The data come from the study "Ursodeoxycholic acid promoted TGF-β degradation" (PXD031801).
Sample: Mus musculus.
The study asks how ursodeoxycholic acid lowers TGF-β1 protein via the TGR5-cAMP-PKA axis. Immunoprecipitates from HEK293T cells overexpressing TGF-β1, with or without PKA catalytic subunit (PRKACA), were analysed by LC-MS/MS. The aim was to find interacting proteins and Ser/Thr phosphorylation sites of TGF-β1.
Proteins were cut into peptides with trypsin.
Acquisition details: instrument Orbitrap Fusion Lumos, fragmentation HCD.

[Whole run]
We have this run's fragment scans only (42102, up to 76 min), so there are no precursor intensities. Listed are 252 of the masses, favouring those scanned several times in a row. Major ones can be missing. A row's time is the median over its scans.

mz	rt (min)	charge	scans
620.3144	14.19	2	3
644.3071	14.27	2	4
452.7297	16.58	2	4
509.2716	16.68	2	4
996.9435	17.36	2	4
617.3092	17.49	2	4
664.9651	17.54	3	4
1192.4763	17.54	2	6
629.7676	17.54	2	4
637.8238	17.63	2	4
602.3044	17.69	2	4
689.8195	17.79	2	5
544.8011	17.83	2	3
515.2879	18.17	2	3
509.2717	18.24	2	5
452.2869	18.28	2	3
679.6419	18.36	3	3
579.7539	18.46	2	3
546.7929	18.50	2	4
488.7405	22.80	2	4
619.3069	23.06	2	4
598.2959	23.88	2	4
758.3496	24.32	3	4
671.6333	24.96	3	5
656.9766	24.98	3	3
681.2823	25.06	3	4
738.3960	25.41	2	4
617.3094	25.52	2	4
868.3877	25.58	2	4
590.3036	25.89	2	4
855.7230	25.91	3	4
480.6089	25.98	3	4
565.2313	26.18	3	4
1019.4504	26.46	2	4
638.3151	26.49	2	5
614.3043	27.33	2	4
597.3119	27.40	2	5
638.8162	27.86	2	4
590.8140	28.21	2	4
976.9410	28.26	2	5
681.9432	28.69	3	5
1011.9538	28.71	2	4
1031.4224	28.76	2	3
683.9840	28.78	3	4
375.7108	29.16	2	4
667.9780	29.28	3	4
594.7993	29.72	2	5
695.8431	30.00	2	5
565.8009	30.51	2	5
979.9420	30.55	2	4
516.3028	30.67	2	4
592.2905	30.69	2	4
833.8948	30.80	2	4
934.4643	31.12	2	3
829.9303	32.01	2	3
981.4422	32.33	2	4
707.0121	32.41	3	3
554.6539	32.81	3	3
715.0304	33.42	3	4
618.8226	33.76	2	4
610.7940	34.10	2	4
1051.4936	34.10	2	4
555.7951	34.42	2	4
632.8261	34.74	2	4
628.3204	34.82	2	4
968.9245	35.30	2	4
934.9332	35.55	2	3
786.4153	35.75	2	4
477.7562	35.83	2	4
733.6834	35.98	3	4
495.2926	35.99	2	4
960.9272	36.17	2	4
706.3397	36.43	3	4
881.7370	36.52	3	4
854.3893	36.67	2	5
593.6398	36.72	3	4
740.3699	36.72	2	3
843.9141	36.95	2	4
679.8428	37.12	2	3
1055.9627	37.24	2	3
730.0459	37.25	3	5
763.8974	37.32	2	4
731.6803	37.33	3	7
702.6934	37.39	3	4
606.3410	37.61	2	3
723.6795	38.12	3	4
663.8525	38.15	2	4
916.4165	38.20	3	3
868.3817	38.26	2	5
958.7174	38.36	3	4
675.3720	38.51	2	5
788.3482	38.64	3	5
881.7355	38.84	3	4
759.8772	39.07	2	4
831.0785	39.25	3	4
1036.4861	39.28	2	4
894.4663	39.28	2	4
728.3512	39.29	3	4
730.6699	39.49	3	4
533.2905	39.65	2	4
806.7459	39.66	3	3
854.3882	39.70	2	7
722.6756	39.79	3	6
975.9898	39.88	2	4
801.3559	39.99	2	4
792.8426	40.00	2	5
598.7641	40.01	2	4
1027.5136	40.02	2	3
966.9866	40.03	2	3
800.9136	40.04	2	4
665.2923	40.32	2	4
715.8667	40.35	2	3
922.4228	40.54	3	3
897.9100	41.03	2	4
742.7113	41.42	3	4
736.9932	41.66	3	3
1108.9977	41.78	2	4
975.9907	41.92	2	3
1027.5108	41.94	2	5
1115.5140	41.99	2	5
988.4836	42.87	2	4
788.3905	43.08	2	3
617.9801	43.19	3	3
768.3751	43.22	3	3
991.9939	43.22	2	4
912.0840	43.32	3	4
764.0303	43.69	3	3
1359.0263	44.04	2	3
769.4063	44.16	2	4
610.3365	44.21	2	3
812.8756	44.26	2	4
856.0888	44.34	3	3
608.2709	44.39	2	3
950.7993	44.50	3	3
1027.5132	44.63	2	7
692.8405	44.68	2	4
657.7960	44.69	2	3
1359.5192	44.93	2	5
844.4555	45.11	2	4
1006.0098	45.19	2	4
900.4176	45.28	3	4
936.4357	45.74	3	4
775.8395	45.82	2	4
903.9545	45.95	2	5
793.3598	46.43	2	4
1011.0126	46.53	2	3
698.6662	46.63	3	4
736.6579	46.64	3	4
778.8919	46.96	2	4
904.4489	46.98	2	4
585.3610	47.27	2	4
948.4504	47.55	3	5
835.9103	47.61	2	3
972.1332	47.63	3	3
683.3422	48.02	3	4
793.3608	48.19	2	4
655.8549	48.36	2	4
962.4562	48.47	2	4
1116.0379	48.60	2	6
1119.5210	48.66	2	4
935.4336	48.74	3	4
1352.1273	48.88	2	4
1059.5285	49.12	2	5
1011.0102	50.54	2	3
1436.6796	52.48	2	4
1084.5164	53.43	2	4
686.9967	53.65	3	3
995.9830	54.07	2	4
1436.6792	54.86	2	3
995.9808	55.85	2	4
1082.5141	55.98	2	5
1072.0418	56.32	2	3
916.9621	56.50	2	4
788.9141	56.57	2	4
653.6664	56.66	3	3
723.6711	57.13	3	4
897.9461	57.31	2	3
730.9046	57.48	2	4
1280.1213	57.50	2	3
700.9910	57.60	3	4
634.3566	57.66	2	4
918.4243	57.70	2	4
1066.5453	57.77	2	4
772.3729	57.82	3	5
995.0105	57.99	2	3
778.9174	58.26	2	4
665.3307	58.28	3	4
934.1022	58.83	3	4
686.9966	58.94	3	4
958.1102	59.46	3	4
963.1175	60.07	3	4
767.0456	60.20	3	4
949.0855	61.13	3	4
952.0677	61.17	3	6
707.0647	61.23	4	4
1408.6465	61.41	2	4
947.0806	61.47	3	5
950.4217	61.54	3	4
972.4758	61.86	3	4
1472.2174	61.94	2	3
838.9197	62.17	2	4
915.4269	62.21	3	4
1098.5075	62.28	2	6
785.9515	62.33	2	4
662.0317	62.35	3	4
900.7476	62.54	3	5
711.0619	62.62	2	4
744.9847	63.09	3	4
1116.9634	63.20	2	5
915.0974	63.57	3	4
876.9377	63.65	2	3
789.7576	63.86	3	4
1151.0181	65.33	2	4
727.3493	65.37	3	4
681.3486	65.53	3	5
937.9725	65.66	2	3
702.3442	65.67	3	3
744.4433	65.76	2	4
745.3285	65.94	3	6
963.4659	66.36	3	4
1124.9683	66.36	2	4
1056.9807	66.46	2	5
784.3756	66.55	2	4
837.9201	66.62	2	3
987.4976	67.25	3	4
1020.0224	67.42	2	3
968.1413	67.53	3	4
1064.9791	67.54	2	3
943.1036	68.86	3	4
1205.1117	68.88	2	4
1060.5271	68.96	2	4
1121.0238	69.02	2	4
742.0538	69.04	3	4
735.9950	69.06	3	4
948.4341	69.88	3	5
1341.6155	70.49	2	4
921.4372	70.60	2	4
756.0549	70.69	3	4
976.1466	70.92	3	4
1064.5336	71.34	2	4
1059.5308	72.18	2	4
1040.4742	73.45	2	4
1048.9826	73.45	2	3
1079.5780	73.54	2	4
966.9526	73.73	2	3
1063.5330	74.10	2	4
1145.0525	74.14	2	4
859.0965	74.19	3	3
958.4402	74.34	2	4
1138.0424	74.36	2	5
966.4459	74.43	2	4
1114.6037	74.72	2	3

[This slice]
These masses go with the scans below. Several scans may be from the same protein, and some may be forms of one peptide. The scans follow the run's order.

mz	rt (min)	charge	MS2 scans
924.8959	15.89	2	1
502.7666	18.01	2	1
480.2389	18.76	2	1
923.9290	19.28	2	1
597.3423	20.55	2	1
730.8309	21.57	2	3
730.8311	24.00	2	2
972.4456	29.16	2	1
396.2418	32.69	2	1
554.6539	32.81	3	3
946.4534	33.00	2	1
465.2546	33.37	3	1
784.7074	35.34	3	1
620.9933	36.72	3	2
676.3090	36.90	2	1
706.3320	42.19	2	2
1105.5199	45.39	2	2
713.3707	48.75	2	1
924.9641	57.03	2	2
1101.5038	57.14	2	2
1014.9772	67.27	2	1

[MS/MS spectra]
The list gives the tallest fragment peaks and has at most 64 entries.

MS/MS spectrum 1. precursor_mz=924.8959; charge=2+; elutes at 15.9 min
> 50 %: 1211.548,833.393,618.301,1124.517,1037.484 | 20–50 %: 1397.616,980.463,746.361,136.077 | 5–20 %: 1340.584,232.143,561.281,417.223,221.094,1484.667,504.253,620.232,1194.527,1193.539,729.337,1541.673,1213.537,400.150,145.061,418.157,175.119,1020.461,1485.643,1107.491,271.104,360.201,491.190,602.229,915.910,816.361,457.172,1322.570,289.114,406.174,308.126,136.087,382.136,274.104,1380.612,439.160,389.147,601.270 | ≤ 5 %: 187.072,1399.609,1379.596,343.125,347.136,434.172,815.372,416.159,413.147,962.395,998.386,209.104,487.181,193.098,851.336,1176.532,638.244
Leading candidate: YGSGSGESSGFSQGGSGQGR
Certainty: good
Source protein: Hornerin (Hrnr, Q8VHD8)
Peak annotations: 175.119 = y1+, 232.143 = y2+, 360.201 = y3+, 417.223 = y4+, 504.253 = y5+, 561.281 = y6+, 618.301 = y7+, 746.361 = y8+, 833.393 = y9+, 980.463 = y10+, 1037.484 = y11+, 1124.517 = y12+, 1211.548 = y13+, 1340.584 = y14+, 1397.616 = y15+, 1541.673 = y17+, 221.094 = b2+, 308.126 = b3+, 638.244 = b7+, 601.270 = y7-NH3+, 729.337 = y8-NH3+, 816.361 = y9-NH3+, 1020.461 = y11-NH3+, 1107.491 = y12-NH3+, 1193.539 = y13-H2O+, 1194.527 = y13-NH3+, 1379.596 = y15-H2O+, 347.136 = b4-H2O+, 434.172 = b5-H2O+, 491.190 = b6-H2O+, 620.232 = b7-H2O+, 998.386 = b11-H2O+, 193.098 = a2+, 145.061 = GS internal, 187.072 = GE internal, 274.104 = SGE internal, 289.114 = GSGS internal, 136.077 = Imm-Y

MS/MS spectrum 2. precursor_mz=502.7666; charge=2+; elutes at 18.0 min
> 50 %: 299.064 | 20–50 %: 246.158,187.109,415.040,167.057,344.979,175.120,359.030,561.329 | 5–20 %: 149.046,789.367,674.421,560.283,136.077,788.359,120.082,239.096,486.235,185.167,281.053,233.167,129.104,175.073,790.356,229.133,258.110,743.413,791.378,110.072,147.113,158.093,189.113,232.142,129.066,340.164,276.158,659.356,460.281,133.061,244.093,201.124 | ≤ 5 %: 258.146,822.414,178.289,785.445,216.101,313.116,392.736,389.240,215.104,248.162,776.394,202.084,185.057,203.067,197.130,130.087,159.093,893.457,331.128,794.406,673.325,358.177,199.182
Leading candidate: DSQITAIEK
Certainty: good
Source protein: RNA polymerase II-associated factor 1 homolog (Paf1, Q8K2T8)
Peak annotations: 147.113 = y1+, 276.158 = y2+, 389.240 = y3+, 460.281 = y4+, 561.329 = y5+, 674.421 = y6+, 203.067 = b2+, 331.128 = b3+, 129.104 = y1-H2O+, 130.087 = y1-NH3+, 258.146 = y2-H2O+, 785.445 = y7-NH3+, 392.736 = y7-H2O++, 185.057 = b2-H2O+, 313.116 = b3-H2O+, 175.073 = a2+

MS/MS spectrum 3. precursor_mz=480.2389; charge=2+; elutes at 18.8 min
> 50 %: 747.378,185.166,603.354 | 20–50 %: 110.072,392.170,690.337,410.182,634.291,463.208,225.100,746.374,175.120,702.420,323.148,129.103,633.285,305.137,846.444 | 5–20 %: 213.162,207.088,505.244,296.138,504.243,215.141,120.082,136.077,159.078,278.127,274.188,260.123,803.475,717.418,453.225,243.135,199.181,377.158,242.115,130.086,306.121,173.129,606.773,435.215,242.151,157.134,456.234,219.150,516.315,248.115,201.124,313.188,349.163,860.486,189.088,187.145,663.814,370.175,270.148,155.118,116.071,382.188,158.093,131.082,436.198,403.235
Leading candidate: (ac)-AGVSFSGHR
Certainty: good
Source protein: Drebrin (Dbn1, Q9QXS6)
Peak annotations: 175.120 = y1+, 456.234 = y4+, 690.337 = y6+, 270.148 = b3+, 504.243 = b5+, 158.093 = y1-NH3+, 242.151 = a3+, 110.072 = Imm-H, 120.082 = Imm-F

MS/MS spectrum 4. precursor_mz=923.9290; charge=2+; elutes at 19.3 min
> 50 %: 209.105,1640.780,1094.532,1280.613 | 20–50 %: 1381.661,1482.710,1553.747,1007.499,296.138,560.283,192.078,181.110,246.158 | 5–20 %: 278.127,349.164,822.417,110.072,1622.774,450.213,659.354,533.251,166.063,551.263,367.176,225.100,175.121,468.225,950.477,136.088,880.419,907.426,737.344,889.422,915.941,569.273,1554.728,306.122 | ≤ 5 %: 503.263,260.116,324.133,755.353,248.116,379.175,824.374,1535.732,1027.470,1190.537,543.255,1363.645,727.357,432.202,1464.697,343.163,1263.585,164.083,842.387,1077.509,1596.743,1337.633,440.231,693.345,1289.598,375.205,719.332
Leading candidate: ASHRDQEWYDAEIAR
Certainty: good
Source protein: Coiled-coil domain-containing protein 50 (Ccdc50, Q810U5)
Peak annotations: 175.121 = y1+, 246.158 = y2+, 1280.613 = y10+, 296.138 = b3+, 824.374 = b7+, 1263.585 = y10-NH3+, 278.127 = b3-H2O+, 110.072 = Imm-H

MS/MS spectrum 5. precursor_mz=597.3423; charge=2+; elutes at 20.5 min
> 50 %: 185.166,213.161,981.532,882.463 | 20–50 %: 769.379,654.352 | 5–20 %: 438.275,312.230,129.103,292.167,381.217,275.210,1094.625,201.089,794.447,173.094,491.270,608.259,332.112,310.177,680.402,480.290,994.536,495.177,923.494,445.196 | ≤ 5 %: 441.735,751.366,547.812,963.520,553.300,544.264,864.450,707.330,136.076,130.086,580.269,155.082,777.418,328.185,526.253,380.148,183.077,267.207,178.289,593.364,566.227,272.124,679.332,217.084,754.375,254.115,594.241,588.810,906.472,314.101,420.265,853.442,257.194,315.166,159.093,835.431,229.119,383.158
Leading candidate: VLVLDTDYKK
Certainty: firm
Source protein: Beta-lactoglobulin (LGB, P02754, Bos taurus), a common contaminant
Peak annotations: 275.210 = y2+, 438.275 = y3+, 553.300 = y4+, 654.352 = y5+, 769.379 = y6+, 882.463 = y7+, 441.735 = y7++, 981.532 = y8+, 491.270 = y8++, 1094.625 = y9+, 547.812 = y9++, 213.161 = b2+, 312.230 = b3+, 129.103 = y1-H2O+, 130.086 = y1-NH3+, 420.265 = y3-H2O+, 751.366 = y6-H2O+, 864.450 = y7-H2O+, 963.520 = y8-H2O+, 185.166 = a2+, 217.084 = DT internal, 229.119 = LD internal, 292.167 = YK internal, 314.101 = DTD-H2O internal, 332.112 = DTD internal, 380.148 = TDY internal, 445.196 = LDTD internal, 495.177 = DTDY internal, 136.076 = Imm-Y

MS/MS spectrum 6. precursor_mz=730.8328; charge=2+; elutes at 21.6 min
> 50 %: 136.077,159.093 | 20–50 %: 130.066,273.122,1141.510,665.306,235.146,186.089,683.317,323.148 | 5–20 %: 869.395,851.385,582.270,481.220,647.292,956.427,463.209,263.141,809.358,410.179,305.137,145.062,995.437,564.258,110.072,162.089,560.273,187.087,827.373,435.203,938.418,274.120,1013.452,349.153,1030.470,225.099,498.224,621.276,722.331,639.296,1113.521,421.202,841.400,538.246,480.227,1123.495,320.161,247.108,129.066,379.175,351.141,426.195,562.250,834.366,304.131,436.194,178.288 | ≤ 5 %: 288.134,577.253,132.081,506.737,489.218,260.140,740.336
Leading candidate: YGVAC[+58.0055]VAFSPNM[+15.9949]K
Certainty: good
Source protein: WD repeat-containing protein 62 (Wdr62, Q3U3T8)
Peak annotations: 1141.510 = y10+, 320.161 = b3+, 722.331 = b7+, 869.395 = b8+, 956.427 = b9+, 1123.495 = y10-H2O+, 562.250 = y10-H2O++, 851.385 = b8-H2O+, 938.418 = b9-H2O+, 841.400 = a8+, 136.077 = Imm-Y

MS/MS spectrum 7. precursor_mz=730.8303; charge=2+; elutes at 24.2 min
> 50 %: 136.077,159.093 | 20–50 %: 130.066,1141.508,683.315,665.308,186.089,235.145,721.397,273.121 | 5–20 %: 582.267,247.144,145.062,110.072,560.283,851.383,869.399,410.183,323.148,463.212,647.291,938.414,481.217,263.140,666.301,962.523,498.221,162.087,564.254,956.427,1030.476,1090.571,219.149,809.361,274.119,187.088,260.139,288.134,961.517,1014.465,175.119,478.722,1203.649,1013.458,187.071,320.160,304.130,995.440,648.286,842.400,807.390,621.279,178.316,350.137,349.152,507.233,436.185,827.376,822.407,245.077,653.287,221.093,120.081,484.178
The same precursor as scan 6, but 3 min later. Recurring here: scan 6's b3+, b8+, b9+ and y10+.
Leading candidate: YGVAC[+58.0055]VAFSPNM[+15.9949]K
Certainty: good
Source protein: WD repeat-containing protein 62 (Wdr62, Q3U3T8)
Peak annotations: 1141.508 = y10+, 221.093 = b2+, 320.160 = b3+, 869.399 = b8+, 956.427 = b9+, 851.383 = b8-H2O+, 938.414 = b9-H2O+, 120.081 = Imm-F, 136.077 = Imm-Y

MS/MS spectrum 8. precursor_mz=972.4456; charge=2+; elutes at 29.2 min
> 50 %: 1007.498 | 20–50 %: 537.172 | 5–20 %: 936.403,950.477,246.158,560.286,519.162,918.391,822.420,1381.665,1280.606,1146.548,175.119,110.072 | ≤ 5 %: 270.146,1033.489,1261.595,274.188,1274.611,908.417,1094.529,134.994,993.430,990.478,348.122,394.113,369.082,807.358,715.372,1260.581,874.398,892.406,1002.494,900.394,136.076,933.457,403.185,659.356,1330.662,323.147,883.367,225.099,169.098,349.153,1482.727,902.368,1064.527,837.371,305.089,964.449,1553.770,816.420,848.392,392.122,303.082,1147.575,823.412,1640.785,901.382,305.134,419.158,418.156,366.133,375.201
Leading candidate: no confident match

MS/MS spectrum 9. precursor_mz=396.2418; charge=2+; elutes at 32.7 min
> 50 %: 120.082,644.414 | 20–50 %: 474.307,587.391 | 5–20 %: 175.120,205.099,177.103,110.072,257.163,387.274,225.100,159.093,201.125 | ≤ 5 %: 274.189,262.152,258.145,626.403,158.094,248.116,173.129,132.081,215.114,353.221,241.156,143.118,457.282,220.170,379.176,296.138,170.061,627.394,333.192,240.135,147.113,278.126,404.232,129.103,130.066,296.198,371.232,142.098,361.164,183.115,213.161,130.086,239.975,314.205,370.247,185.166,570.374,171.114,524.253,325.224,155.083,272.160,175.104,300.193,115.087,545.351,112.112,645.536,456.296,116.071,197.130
Leading candidate: FGLLVSR
Certainty: firm
Source protein: Immunoglobulin superfamily DCC subclass member 3 (Igdcc3, Q8BQC3)
Peak annotations: 175.120 = y1+, 262.152 = y2+, 474.307 = y4+, 587.391 = y5+, 644.414 = y6+, 205.099 = b2+, 158.094 = y1-NH3+, 456.296 = y4-H2O+, 457.282 = y4-NH3+, 626.403 = y6-H2O+, 177.103 = a2+, 143.118 = GL-CO internal, 171.114 = GL internal, 185.166 = LV-CO internal, 213.161 = LV internal, 300.193 = LVS internal, 120.082 = Imm-F

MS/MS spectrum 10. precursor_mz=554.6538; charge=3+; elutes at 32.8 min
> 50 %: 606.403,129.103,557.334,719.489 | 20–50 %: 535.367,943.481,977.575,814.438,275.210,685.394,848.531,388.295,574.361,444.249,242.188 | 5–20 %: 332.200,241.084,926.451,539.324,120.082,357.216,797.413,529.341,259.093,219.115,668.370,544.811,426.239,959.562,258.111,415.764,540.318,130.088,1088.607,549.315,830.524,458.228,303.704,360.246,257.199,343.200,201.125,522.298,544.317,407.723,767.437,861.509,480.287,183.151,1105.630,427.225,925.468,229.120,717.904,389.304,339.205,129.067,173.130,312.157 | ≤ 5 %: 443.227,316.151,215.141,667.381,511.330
Leading candidate: KVESLQEEIAFLKK
Certainty: firm
Source protein: Vimentin (Vim, P20152)
Peak annotations: 275.210 = y2+, 388.295 = y3+, 535.367 = y4+, 606.403 = y5+, 303.704 = y5++, 719.489 = y6+, 360.246 = y6++, 848.531 = y7+, 977.575 = y8+, 1105.630 = y9+, 717.904 = y12++, 767.437 = y13++, 357.216 = b3+, 444.249 = b4+, 557.334 = b5+, 685.394 = b6+, 343.200 = b6++, 814.438 = b7+, 407.723 = b7++, 943.481 = b8+, 129.103 = y1-H2O+, 130.088 = y1-NH3+, 257.199 = y2-H2O+, 830.524 = y7-H2O+, 415.764 = y7-H2O++, 959.562 = y8-H2O+, 480.287 = y8-H2O++, 1088.607 = y9-NH3+, 544.317 = y9-H2O++, 544.811 = y9-NH3++, 339.205 = b3-H2O+, 426.239 = b4-H2O+, 427.225 = b4-NH3+, 539.324 = b5-H2O+, 667.381 = b6-H2O+, 668.370 = b6-NH3+, 797.413 = b7-NH3+, 925.468 = b8-H2O+, 926.451 = b8-NH3+, 529.341 = a5+, 173.130 = SL-CO internal, 201.125 = SL internal, 219.115 = AF internal, 229.120 = VE internal, 241.084 = EE-H2O internal, 242.188 = LK internal, 258.111 = QE internal, 259.093 = EE internal, 316.151 = VES internal, 332.200 = IAF internal, 458.228 = ESLQ internal, 120.082 = Imm-F

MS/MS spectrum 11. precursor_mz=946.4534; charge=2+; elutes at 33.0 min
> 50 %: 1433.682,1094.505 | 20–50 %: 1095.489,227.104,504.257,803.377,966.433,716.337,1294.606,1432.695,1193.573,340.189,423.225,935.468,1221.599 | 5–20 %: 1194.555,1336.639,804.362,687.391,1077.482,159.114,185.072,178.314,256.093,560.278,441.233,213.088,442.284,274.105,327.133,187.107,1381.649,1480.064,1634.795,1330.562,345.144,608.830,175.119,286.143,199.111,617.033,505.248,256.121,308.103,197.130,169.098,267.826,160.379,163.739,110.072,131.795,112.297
Leading candidate: none found

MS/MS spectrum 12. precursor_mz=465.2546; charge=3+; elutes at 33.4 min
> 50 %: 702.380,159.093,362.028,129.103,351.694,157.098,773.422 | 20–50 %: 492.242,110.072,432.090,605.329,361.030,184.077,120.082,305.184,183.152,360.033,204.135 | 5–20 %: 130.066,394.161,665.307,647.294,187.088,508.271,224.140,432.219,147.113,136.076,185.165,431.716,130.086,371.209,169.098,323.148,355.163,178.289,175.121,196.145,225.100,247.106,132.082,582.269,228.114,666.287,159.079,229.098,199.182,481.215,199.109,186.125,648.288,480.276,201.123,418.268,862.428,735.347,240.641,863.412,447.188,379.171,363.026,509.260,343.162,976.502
Leading candidate: QLFHPEQ(-nh3)LITGK
Certainty: speculative
Source protein: Tubulin alpha-1A chain (Tuba1a, P68369) (or a close relative), if the peptide is right
Peak annotations: 147.113 = y1+, 204.135 = y2+, 305.184 = y3+, 418.268 = y4+, 863.412 = b7+, 976.502 = b8+, 129.103 = y1-H2O+, 130.086 = y1-NH3+, 186.125 = y2-H2O+, 201.123 = y4-NH3++, 224.140 = b2-H2O+, 371.209 = b3-H2O+, 508.271 = b4-H2O+, 509.260 = b4-NH3+, 605.329 = b5-H2O+, 735.347 = b6-NH3+, 110.072 = Imm-H, 120.082 = Imm-F

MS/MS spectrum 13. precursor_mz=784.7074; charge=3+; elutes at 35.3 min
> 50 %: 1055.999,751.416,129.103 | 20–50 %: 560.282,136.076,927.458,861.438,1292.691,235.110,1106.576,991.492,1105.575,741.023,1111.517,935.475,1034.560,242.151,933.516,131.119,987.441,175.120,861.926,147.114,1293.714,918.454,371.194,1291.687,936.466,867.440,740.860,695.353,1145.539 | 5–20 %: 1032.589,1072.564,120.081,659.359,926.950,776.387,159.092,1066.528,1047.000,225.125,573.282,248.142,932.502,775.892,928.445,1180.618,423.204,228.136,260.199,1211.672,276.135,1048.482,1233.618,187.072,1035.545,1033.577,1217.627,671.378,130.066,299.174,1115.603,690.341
Leading candidate: LQEEMLQREEAES(fo)TLQSFR
Certainty: speculative
Source protein: Vimentin (Vim, P20152), if the peptide is right
Peak annotations: 175.120 = y1+, 751.416 = y6+, 1066.528 = y9+, 740.860 = y12++, 861.438 = y14++, 926.950 = y15++, 1055.999 = y17++, 242.151 = b2+, 371.194 = b3+, 918.454 = y15-NH3++, 1047.000 = y17-H2O++, 1111.517 = y18-NH3++, 225.125 = b2-NH3+, 120.081 = Imm-F, 927.458 = y15++ iso1

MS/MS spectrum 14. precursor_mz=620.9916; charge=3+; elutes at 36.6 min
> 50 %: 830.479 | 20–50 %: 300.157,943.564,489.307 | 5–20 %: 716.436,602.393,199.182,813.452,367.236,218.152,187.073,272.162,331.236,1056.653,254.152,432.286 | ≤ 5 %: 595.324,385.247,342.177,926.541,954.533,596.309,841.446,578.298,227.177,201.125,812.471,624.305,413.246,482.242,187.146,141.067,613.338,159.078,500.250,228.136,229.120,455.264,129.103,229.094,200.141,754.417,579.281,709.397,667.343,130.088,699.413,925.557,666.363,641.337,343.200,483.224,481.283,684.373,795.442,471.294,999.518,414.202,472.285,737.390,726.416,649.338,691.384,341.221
Leading candidate: IDALNTEELRTLC[+58.0055]RR
Certainty: fair
Source protein: Oxidation resistance protein 1 (Oxr1, Q4KMM3), if the peptide is right
Peak annotations: 229.120 = b2+, 300.157 = b3+, 413.246 = b4+, 999.518 = b9+, 578.298 = b10++, 201.125 = a2+, 272.162 = a3+, 385.247 = a4+
Looks chimeric with: ADLINNLGTIAK, 2+, precursor 621.86. Ions: 187.073 = b2+, 218.152 = y2+, 331.236 = y3+, 432.286 = y4+, 489.307 = y5+, 602.393 = y6+, 716.436 = y7+, 754.417 = b7+, 830.479 = y8+, 943.564 = y9+, 1056.653 = y10+

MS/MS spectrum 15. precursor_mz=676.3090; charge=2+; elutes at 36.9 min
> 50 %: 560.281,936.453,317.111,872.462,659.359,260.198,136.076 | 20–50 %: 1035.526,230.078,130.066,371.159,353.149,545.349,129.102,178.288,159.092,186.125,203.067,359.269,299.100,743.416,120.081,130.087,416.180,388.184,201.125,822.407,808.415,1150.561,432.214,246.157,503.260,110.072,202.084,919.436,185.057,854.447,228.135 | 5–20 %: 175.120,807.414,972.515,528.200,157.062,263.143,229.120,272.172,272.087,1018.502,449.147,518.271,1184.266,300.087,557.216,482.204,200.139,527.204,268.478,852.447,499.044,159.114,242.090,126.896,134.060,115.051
Leading candidate: SNS(fo)VEM(ox)DWVLK
Certainty: fair
Alternative assignments: (fo)-SNSVEM(ox)DWVLK - speculative
Too few site-determining ions to place the modification firmly.
Source protein: Heterogeneous nuclear ribonucleoprotein H2 (Hnrnph2, P70333)
Peak annotations for the first candidate: 260.198 = y2+, 359.269 = y3+, 545.349 = y4+, 807.414 = y6+, 936.453 = y7+, 1035.526 = y8+, 518.271 = y8++, 1150.561 = y9+, 202.084 = b2+, 317.111 = b3+, 416.180 = b4+, 129.102 = y1-H2O+, 130.087 = y1-NH3+, 743.416 = y6-CH4SO+, 872.462 = y7-CH4SO+, 919.436 = y7-NH3+, 1018.502 = y8-NH3+, 185.057 = b2-NH3+, 299.100 = b3-H2O+, 300.087 = b3-NH3+, 528.200 = b5-NH3+, 388.184 = a4+, 159.092 = Imm-W

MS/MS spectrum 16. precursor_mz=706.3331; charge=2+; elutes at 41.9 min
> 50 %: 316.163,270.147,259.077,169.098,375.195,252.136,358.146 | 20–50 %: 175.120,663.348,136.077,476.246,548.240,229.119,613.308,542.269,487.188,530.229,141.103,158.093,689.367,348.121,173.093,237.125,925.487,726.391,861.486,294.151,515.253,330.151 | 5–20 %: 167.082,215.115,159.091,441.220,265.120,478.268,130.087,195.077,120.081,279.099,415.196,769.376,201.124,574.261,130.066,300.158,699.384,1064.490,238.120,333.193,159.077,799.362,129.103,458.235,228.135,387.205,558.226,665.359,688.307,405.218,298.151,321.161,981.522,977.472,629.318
Leading candidate: (pyro)-QM(ox)VEAQLATFM(ox)K
Certainty: firm
Source protein: Protein S100-A9 (S100a9, P31725)
Peak annotations: 294.151 = y2+, 441.220 = y3+, 542.269 = y4+, 613.308 = y5+, 726.391 = y6+, 925.487 = y8+, 259.077 = b2+, 358.146 = b3+, 487.188 = b4+, 558.226 = b5+, 799.362 = b7+, 129.103 = y1-H2O+, 130.087 = y1-NH3+, 478.268 = y4-CH4SO+, 861.486 = y8-CH4SO+, 195.077 = b2-CH4SO+, 330.151 = a3+, 530.229 = a5+, 300.158 = VEA internal, 120.081 = Imm-F

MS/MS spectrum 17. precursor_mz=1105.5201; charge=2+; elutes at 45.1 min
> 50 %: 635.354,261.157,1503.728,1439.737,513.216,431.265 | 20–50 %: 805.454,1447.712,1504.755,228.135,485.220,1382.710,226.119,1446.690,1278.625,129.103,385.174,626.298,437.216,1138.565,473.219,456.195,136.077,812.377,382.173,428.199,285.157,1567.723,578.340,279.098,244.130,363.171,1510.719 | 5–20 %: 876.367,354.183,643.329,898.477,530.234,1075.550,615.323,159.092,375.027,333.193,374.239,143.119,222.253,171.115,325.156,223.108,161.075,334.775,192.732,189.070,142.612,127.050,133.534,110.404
Leading candidate: GIGMGNLGPAGM(ox)GM(ox)EGIGFGINK
Certainty: tentative
Alternative assignments: GIGMGNIGPAGM(ox)GM(ox)EGIGFGINK - tentative
Mass alone cannot separate the I and L versions.
Peak annotations for the first candidate: 261.157 = y2+, 374.239 = y3+, 431.265 = y4+, 578.340 = y5+, 635.354 = y6+, 805.454 = y8+, 1138.565 = y11+, 1510.719 = y15+, 1567.723 = y16+, 171.115 = b2+, 228.135 = b3+, 530.234 = b6+, 643.329 = b7+, 129.103 = y1-H2O+, 244.130 = y2-NH3+, 1278.625 = y13-CH4SO+, 1503.728 = y16-CH4SO+, 513.216 = b6-NH3+, 626.298 = b7-NH3+, 143.119 = a2+, 226.119 = GPA internal, 285.157 = GNL internal

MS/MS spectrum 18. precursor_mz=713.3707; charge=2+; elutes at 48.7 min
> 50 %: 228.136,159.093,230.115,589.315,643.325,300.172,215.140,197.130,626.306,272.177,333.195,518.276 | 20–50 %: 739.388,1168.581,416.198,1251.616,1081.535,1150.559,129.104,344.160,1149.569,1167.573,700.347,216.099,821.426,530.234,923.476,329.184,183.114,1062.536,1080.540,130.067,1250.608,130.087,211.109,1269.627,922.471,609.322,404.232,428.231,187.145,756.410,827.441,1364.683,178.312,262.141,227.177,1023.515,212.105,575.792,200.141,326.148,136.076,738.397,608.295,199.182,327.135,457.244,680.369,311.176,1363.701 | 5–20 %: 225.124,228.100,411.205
Leading candidate: TLNNK(fo)FASFIDK
Certainty: tentative
Peak annotations: 262.141 = y2+, 609.322 = y5+, 680.369 = y6+, 827.441 = y7+, 215.140 = b2+, 329.184 = b3+, 129.104 = y1-H2O+, 130.087 = y1-NH3+, 1080.540 = y9-NH3+, 197.130 = b2-H2O+, 311.176 = b3-H2O+, 187.145 = a2+, 1081.535 = y9-NH3+ iso1

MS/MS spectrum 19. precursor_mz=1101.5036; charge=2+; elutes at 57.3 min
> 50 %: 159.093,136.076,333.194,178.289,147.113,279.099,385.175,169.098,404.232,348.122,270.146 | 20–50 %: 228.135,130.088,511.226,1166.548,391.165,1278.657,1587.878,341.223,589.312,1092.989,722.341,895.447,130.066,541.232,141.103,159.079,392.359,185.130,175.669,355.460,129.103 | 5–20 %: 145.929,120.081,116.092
Leading candidate: no reliable match

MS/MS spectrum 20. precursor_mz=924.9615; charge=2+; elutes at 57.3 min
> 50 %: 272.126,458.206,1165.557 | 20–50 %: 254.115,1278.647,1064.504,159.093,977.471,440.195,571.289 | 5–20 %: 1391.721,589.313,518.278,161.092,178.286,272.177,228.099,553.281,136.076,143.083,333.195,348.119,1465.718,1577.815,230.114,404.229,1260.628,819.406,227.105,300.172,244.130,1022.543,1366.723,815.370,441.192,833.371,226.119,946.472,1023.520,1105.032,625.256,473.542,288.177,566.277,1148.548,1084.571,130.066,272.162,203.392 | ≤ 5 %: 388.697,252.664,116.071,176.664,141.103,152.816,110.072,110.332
Leading candidate: AP(ox)SWIDTGLSEMRLEK
Certainty: speculative
Source protein: Alpha-crystallin B chain (Cryab, P23927), if the peptide is right
Peak annotations: 1278.647 = y11+, 1391.721 = y12+, 1577.815 = y13+, 272.126 = b3+, 458.206 = b4+, 571.289 = b5+, 1260.628 = y11-H2O+, 254.115 = b3-H2O+, 440.195 = b4-H2O+, 553.281 = b5-H2O+, 244.130 = a3+, 272.162 = TGL internal, 272.177 = WI-CO internal, 300.172 = WI internal, 159.093 = Imm-W

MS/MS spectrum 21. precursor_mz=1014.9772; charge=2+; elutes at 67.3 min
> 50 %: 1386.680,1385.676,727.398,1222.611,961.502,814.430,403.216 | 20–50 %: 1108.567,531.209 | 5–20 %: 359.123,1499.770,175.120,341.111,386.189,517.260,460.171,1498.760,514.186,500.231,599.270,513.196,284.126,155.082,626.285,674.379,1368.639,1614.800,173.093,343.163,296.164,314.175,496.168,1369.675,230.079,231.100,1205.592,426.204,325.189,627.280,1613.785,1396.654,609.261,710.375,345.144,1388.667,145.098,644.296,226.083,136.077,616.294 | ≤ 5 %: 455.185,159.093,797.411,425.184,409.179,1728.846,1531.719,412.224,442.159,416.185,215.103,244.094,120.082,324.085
Leading candidate: ATENDIYNFFSPLNPMR
Certainty: firm
Source protein: Heterogeneous nuclear ribonucleoprotein H2 (Hnrnph2, P70333)
Peak annotations: 175.120 = y1+, 403.216 = y3+, 517.260 = y4+, 727.398 = y6+, 814.430 = y7+, 961.502 = y8+, 1108.567 = y9+, 1222.611 = y10+, 1385.676 = y11+, 1498.760 = y12+, 1613.785 = y13+, 173.093 = b2+, 416.185 = b4+, 531.209 = b5+, 644.296 = b6+, 386.189 = y3-NH3+, 500.231 = y4-NH3+, 710.375 = y6-NH3+, 797.411 = y7-NH3+, 1205.592 = y10-NH3+, 1368.639 = y11-NH3+, 155.082 = b2-H2O+, 284.126 = b3-H2O+, 513.196 = b5-H2O+, 514.186 = b5-NH3+, 626.285 = b6-H2O+, 145.098 = a2+, 616.294 = a6+, 226.083 = EN-H2O internal, 230.079 = ND internal, 231.100 = TE internal, 244.094 = EN internal, 325.189 = PLN internal, 341.111 = END-H2O internal, 343.163 = NDI internal, 345.144 = TEN internal, 359.123 = END internal, 412.224 = SPLN internal, 425.184 = YNF internal, 460.171 = TEND internal, 120.082 = Imm-F, 136.077 = Imm-Y, 1386.680 = y11+ iso1, 1499.770 = y12+ iso1, 1614.800 = y13+ iso1

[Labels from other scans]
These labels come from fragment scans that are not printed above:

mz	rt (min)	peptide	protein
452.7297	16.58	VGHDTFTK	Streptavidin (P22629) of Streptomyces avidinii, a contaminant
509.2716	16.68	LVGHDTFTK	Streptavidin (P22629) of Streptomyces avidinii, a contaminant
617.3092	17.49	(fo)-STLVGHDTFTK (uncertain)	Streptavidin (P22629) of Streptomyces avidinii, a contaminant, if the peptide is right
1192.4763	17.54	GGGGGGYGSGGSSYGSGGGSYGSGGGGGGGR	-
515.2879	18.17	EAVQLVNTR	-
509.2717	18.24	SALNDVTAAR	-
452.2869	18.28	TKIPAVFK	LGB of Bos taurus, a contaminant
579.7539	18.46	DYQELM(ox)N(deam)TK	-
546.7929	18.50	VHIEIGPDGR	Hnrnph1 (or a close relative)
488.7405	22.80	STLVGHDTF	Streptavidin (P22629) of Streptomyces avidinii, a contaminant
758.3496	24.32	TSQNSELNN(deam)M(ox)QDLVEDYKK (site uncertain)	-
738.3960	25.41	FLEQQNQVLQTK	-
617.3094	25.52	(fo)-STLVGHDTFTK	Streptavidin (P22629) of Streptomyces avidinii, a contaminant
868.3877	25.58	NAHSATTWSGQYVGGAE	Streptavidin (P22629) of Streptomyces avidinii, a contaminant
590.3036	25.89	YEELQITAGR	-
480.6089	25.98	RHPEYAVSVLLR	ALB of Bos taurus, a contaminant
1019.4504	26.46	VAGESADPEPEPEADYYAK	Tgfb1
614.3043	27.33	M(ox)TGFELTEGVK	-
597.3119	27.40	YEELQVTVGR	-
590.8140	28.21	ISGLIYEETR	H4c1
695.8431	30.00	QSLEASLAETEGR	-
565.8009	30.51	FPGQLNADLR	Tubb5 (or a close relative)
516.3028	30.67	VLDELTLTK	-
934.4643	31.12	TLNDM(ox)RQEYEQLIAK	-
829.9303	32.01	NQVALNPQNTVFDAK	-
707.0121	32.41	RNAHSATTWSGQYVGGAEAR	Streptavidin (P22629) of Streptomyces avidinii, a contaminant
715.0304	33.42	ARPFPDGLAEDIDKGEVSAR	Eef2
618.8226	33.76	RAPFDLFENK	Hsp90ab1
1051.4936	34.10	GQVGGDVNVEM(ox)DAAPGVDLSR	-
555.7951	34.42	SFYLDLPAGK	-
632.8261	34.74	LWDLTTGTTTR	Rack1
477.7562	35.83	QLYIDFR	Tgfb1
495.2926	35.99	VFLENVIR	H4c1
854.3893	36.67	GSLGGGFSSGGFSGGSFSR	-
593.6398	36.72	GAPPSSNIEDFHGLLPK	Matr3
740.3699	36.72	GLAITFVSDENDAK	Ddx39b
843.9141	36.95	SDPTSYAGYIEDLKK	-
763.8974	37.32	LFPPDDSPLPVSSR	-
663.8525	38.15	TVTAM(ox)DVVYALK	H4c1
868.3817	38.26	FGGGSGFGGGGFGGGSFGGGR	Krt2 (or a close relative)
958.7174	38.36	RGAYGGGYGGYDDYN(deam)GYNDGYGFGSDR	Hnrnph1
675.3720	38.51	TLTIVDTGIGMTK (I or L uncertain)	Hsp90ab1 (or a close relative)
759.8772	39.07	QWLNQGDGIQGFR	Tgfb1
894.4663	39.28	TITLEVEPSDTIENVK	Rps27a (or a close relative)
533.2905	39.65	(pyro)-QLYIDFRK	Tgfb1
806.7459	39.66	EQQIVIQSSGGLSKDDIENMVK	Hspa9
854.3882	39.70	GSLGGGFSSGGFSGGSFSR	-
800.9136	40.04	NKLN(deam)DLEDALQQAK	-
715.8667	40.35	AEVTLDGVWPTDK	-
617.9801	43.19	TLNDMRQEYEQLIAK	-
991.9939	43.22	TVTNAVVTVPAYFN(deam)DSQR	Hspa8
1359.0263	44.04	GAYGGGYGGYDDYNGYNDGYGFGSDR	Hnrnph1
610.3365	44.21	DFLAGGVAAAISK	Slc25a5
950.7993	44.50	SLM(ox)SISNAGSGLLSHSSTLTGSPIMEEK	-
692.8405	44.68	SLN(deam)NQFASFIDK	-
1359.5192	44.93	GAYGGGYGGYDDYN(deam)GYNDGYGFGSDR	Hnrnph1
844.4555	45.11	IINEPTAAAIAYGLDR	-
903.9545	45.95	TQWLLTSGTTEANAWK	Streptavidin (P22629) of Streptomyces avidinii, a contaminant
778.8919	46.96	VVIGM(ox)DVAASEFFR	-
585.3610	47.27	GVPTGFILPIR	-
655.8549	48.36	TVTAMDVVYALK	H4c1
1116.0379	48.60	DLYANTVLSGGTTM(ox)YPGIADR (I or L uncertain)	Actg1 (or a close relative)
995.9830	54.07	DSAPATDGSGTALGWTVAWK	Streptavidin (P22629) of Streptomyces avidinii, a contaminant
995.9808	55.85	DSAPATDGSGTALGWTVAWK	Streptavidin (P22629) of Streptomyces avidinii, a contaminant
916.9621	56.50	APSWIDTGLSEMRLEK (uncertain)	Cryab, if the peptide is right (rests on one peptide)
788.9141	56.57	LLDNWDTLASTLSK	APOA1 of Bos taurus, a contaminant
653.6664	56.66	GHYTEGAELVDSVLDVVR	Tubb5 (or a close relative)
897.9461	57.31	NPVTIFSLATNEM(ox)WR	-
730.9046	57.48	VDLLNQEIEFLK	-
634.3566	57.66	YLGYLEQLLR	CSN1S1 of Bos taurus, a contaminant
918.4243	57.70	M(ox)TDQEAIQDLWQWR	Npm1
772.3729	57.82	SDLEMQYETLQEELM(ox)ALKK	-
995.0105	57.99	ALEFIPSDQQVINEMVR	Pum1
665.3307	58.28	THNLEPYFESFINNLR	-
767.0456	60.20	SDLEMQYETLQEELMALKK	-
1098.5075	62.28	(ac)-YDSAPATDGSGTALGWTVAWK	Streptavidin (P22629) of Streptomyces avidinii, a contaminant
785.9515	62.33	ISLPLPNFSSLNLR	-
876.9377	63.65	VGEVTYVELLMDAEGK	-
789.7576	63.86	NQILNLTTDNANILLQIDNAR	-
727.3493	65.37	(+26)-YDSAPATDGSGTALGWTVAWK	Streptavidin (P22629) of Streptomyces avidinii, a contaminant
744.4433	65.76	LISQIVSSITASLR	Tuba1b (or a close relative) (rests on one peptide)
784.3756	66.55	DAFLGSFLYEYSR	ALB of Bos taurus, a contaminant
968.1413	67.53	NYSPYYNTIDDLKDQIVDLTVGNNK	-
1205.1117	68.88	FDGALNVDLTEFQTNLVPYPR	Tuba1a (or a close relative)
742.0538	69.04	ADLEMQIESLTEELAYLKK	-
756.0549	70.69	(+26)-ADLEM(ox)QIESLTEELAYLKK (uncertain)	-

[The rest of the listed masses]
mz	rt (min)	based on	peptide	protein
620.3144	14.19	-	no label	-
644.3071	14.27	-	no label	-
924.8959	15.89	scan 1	YGSGSGESSGFSQGGSGQGR	Hrnr
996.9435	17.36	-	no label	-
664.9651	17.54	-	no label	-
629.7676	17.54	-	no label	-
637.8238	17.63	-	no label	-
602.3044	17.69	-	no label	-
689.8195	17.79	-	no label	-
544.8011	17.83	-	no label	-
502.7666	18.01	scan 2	DSQITAIEK	Paf1
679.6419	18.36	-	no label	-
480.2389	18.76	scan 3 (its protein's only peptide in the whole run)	(ac)-AGVSFSGHR	Dbn1 (rests on one peptide)
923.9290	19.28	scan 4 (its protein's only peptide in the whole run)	ASHRDQEWYDAEIAR	Ccdc50 (rests on one peptide)
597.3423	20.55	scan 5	VLVLDTDYKK	LGB of Bos taurus, a contaminant
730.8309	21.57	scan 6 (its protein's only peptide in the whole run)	YGVAC[+58.0055]VAFSPNM[+15.9949]K	Wdr62 (rests on one peptide)
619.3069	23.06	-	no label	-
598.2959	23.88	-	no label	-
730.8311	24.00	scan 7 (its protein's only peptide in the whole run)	YGVAC[+58.0055]VAFSPNM[+15.9949]K	Wdr62 (rests on one peptide)
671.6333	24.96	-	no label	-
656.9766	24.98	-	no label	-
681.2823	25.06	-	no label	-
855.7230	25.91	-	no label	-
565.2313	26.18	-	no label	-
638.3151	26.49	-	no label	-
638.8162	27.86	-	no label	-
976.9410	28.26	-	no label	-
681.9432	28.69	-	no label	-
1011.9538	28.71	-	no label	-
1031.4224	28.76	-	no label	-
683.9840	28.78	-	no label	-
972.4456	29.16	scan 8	no label	-
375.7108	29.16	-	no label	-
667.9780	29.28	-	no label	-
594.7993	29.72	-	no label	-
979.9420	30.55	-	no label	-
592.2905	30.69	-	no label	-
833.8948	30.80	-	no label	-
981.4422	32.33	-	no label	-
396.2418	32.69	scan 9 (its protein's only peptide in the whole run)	FGLLVSR	Igdcc3 (rests on one peptide)
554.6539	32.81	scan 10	KVESLQEEIAFLKK	Vim
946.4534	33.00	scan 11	no label	-
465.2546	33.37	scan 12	QLFHPEQ(-nh3)LITGK (only a guess)	Tuba1a (or a close relative), if the peptide is right
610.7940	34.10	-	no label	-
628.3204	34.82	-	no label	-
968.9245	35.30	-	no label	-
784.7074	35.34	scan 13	LQEEMLQREEAES(fo)TLQSFR (only a guess)	Vim, if the peptide is right
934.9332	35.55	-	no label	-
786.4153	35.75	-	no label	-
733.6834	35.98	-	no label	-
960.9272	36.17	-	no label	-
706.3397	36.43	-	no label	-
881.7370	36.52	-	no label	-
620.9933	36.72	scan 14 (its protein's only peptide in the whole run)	IDALNTEELRTLC[+58.0055]RR (uncertain)	Oxr1, if the peptide is right (rests on one peptide)
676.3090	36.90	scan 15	SNS(fo)VEM(ox)DWVLK (site uncertain)	Hnrnph2
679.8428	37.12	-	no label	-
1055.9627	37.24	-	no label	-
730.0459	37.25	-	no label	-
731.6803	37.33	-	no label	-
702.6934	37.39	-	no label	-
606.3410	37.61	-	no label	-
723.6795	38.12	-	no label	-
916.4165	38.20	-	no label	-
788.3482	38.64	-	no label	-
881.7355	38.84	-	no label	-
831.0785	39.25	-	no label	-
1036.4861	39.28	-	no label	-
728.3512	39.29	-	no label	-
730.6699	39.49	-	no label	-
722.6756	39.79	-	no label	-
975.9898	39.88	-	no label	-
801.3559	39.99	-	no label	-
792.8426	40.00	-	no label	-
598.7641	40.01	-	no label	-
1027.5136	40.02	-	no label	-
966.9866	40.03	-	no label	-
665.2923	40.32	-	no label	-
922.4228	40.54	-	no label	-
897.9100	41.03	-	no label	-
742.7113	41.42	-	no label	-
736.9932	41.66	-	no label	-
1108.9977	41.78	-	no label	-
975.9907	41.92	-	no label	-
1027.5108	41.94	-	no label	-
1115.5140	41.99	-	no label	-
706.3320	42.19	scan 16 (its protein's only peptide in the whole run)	(pyro)-QM(ox)VEAQLATFM(ox)K	S100a9 (rests on one peptide)
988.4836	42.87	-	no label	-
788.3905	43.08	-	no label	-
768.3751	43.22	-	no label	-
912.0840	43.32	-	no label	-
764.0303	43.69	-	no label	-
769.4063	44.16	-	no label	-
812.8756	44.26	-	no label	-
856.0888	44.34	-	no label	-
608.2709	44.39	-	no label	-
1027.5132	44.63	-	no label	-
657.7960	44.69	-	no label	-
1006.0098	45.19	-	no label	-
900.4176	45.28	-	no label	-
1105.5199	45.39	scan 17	GIGMGNLGPAGM(ox)GM(ox)EGIGFGINK (I or L uncertain)	-
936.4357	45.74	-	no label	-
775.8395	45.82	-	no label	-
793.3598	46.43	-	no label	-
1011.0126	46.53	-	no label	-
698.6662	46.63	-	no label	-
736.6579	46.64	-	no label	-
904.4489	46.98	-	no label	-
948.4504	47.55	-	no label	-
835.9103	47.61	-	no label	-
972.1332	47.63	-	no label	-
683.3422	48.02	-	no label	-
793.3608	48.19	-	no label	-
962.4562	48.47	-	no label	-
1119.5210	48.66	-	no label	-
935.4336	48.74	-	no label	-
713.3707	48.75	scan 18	TLNNK(fo)FASFIDK (only a guess)	-
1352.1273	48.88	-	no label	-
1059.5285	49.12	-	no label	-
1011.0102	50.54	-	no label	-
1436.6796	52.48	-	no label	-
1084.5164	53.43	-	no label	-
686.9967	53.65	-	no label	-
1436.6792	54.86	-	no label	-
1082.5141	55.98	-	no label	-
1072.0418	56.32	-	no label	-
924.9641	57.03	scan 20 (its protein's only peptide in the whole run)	AP(ox)SWIDTGLSEMRLEK (only a guess)	Cryab, if the peptide is right (rests on one peptide)
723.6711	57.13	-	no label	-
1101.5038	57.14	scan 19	no label	-
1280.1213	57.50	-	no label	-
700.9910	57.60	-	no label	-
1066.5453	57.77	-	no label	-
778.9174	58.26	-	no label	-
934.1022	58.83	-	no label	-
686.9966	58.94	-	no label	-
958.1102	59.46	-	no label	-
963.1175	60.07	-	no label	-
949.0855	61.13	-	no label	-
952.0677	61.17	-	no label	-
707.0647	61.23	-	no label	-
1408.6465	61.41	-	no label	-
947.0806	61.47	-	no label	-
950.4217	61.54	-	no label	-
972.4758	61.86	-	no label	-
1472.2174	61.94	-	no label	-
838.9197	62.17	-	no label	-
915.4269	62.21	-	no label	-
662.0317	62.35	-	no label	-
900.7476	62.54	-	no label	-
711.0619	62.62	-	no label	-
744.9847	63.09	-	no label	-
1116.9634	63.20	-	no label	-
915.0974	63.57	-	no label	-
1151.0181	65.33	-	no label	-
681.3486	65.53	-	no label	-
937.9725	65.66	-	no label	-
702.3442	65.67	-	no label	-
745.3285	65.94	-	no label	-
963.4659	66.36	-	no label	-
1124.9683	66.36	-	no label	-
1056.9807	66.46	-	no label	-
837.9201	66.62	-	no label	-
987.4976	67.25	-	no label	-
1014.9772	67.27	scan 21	ATENDIYNFFSPLNPMR	Hnrnph2
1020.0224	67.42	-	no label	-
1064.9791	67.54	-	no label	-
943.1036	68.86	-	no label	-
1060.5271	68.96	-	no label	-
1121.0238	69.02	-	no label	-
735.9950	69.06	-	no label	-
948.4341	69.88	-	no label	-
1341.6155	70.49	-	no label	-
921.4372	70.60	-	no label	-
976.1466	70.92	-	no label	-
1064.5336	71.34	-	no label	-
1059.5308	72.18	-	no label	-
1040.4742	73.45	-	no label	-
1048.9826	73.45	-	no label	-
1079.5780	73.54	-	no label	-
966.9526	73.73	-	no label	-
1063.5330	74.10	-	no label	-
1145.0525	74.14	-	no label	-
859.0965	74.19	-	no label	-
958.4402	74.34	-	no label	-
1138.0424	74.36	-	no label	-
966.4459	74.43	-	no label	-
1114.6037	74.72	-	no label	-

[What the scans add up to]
- Scans 15 and 21: 2 peptides of Heterogeneous nuclear ribonucleoprotein H2 (Hnrnph2, P70333). These scans cover residues 88-98 and 300-316 of its 449 residues.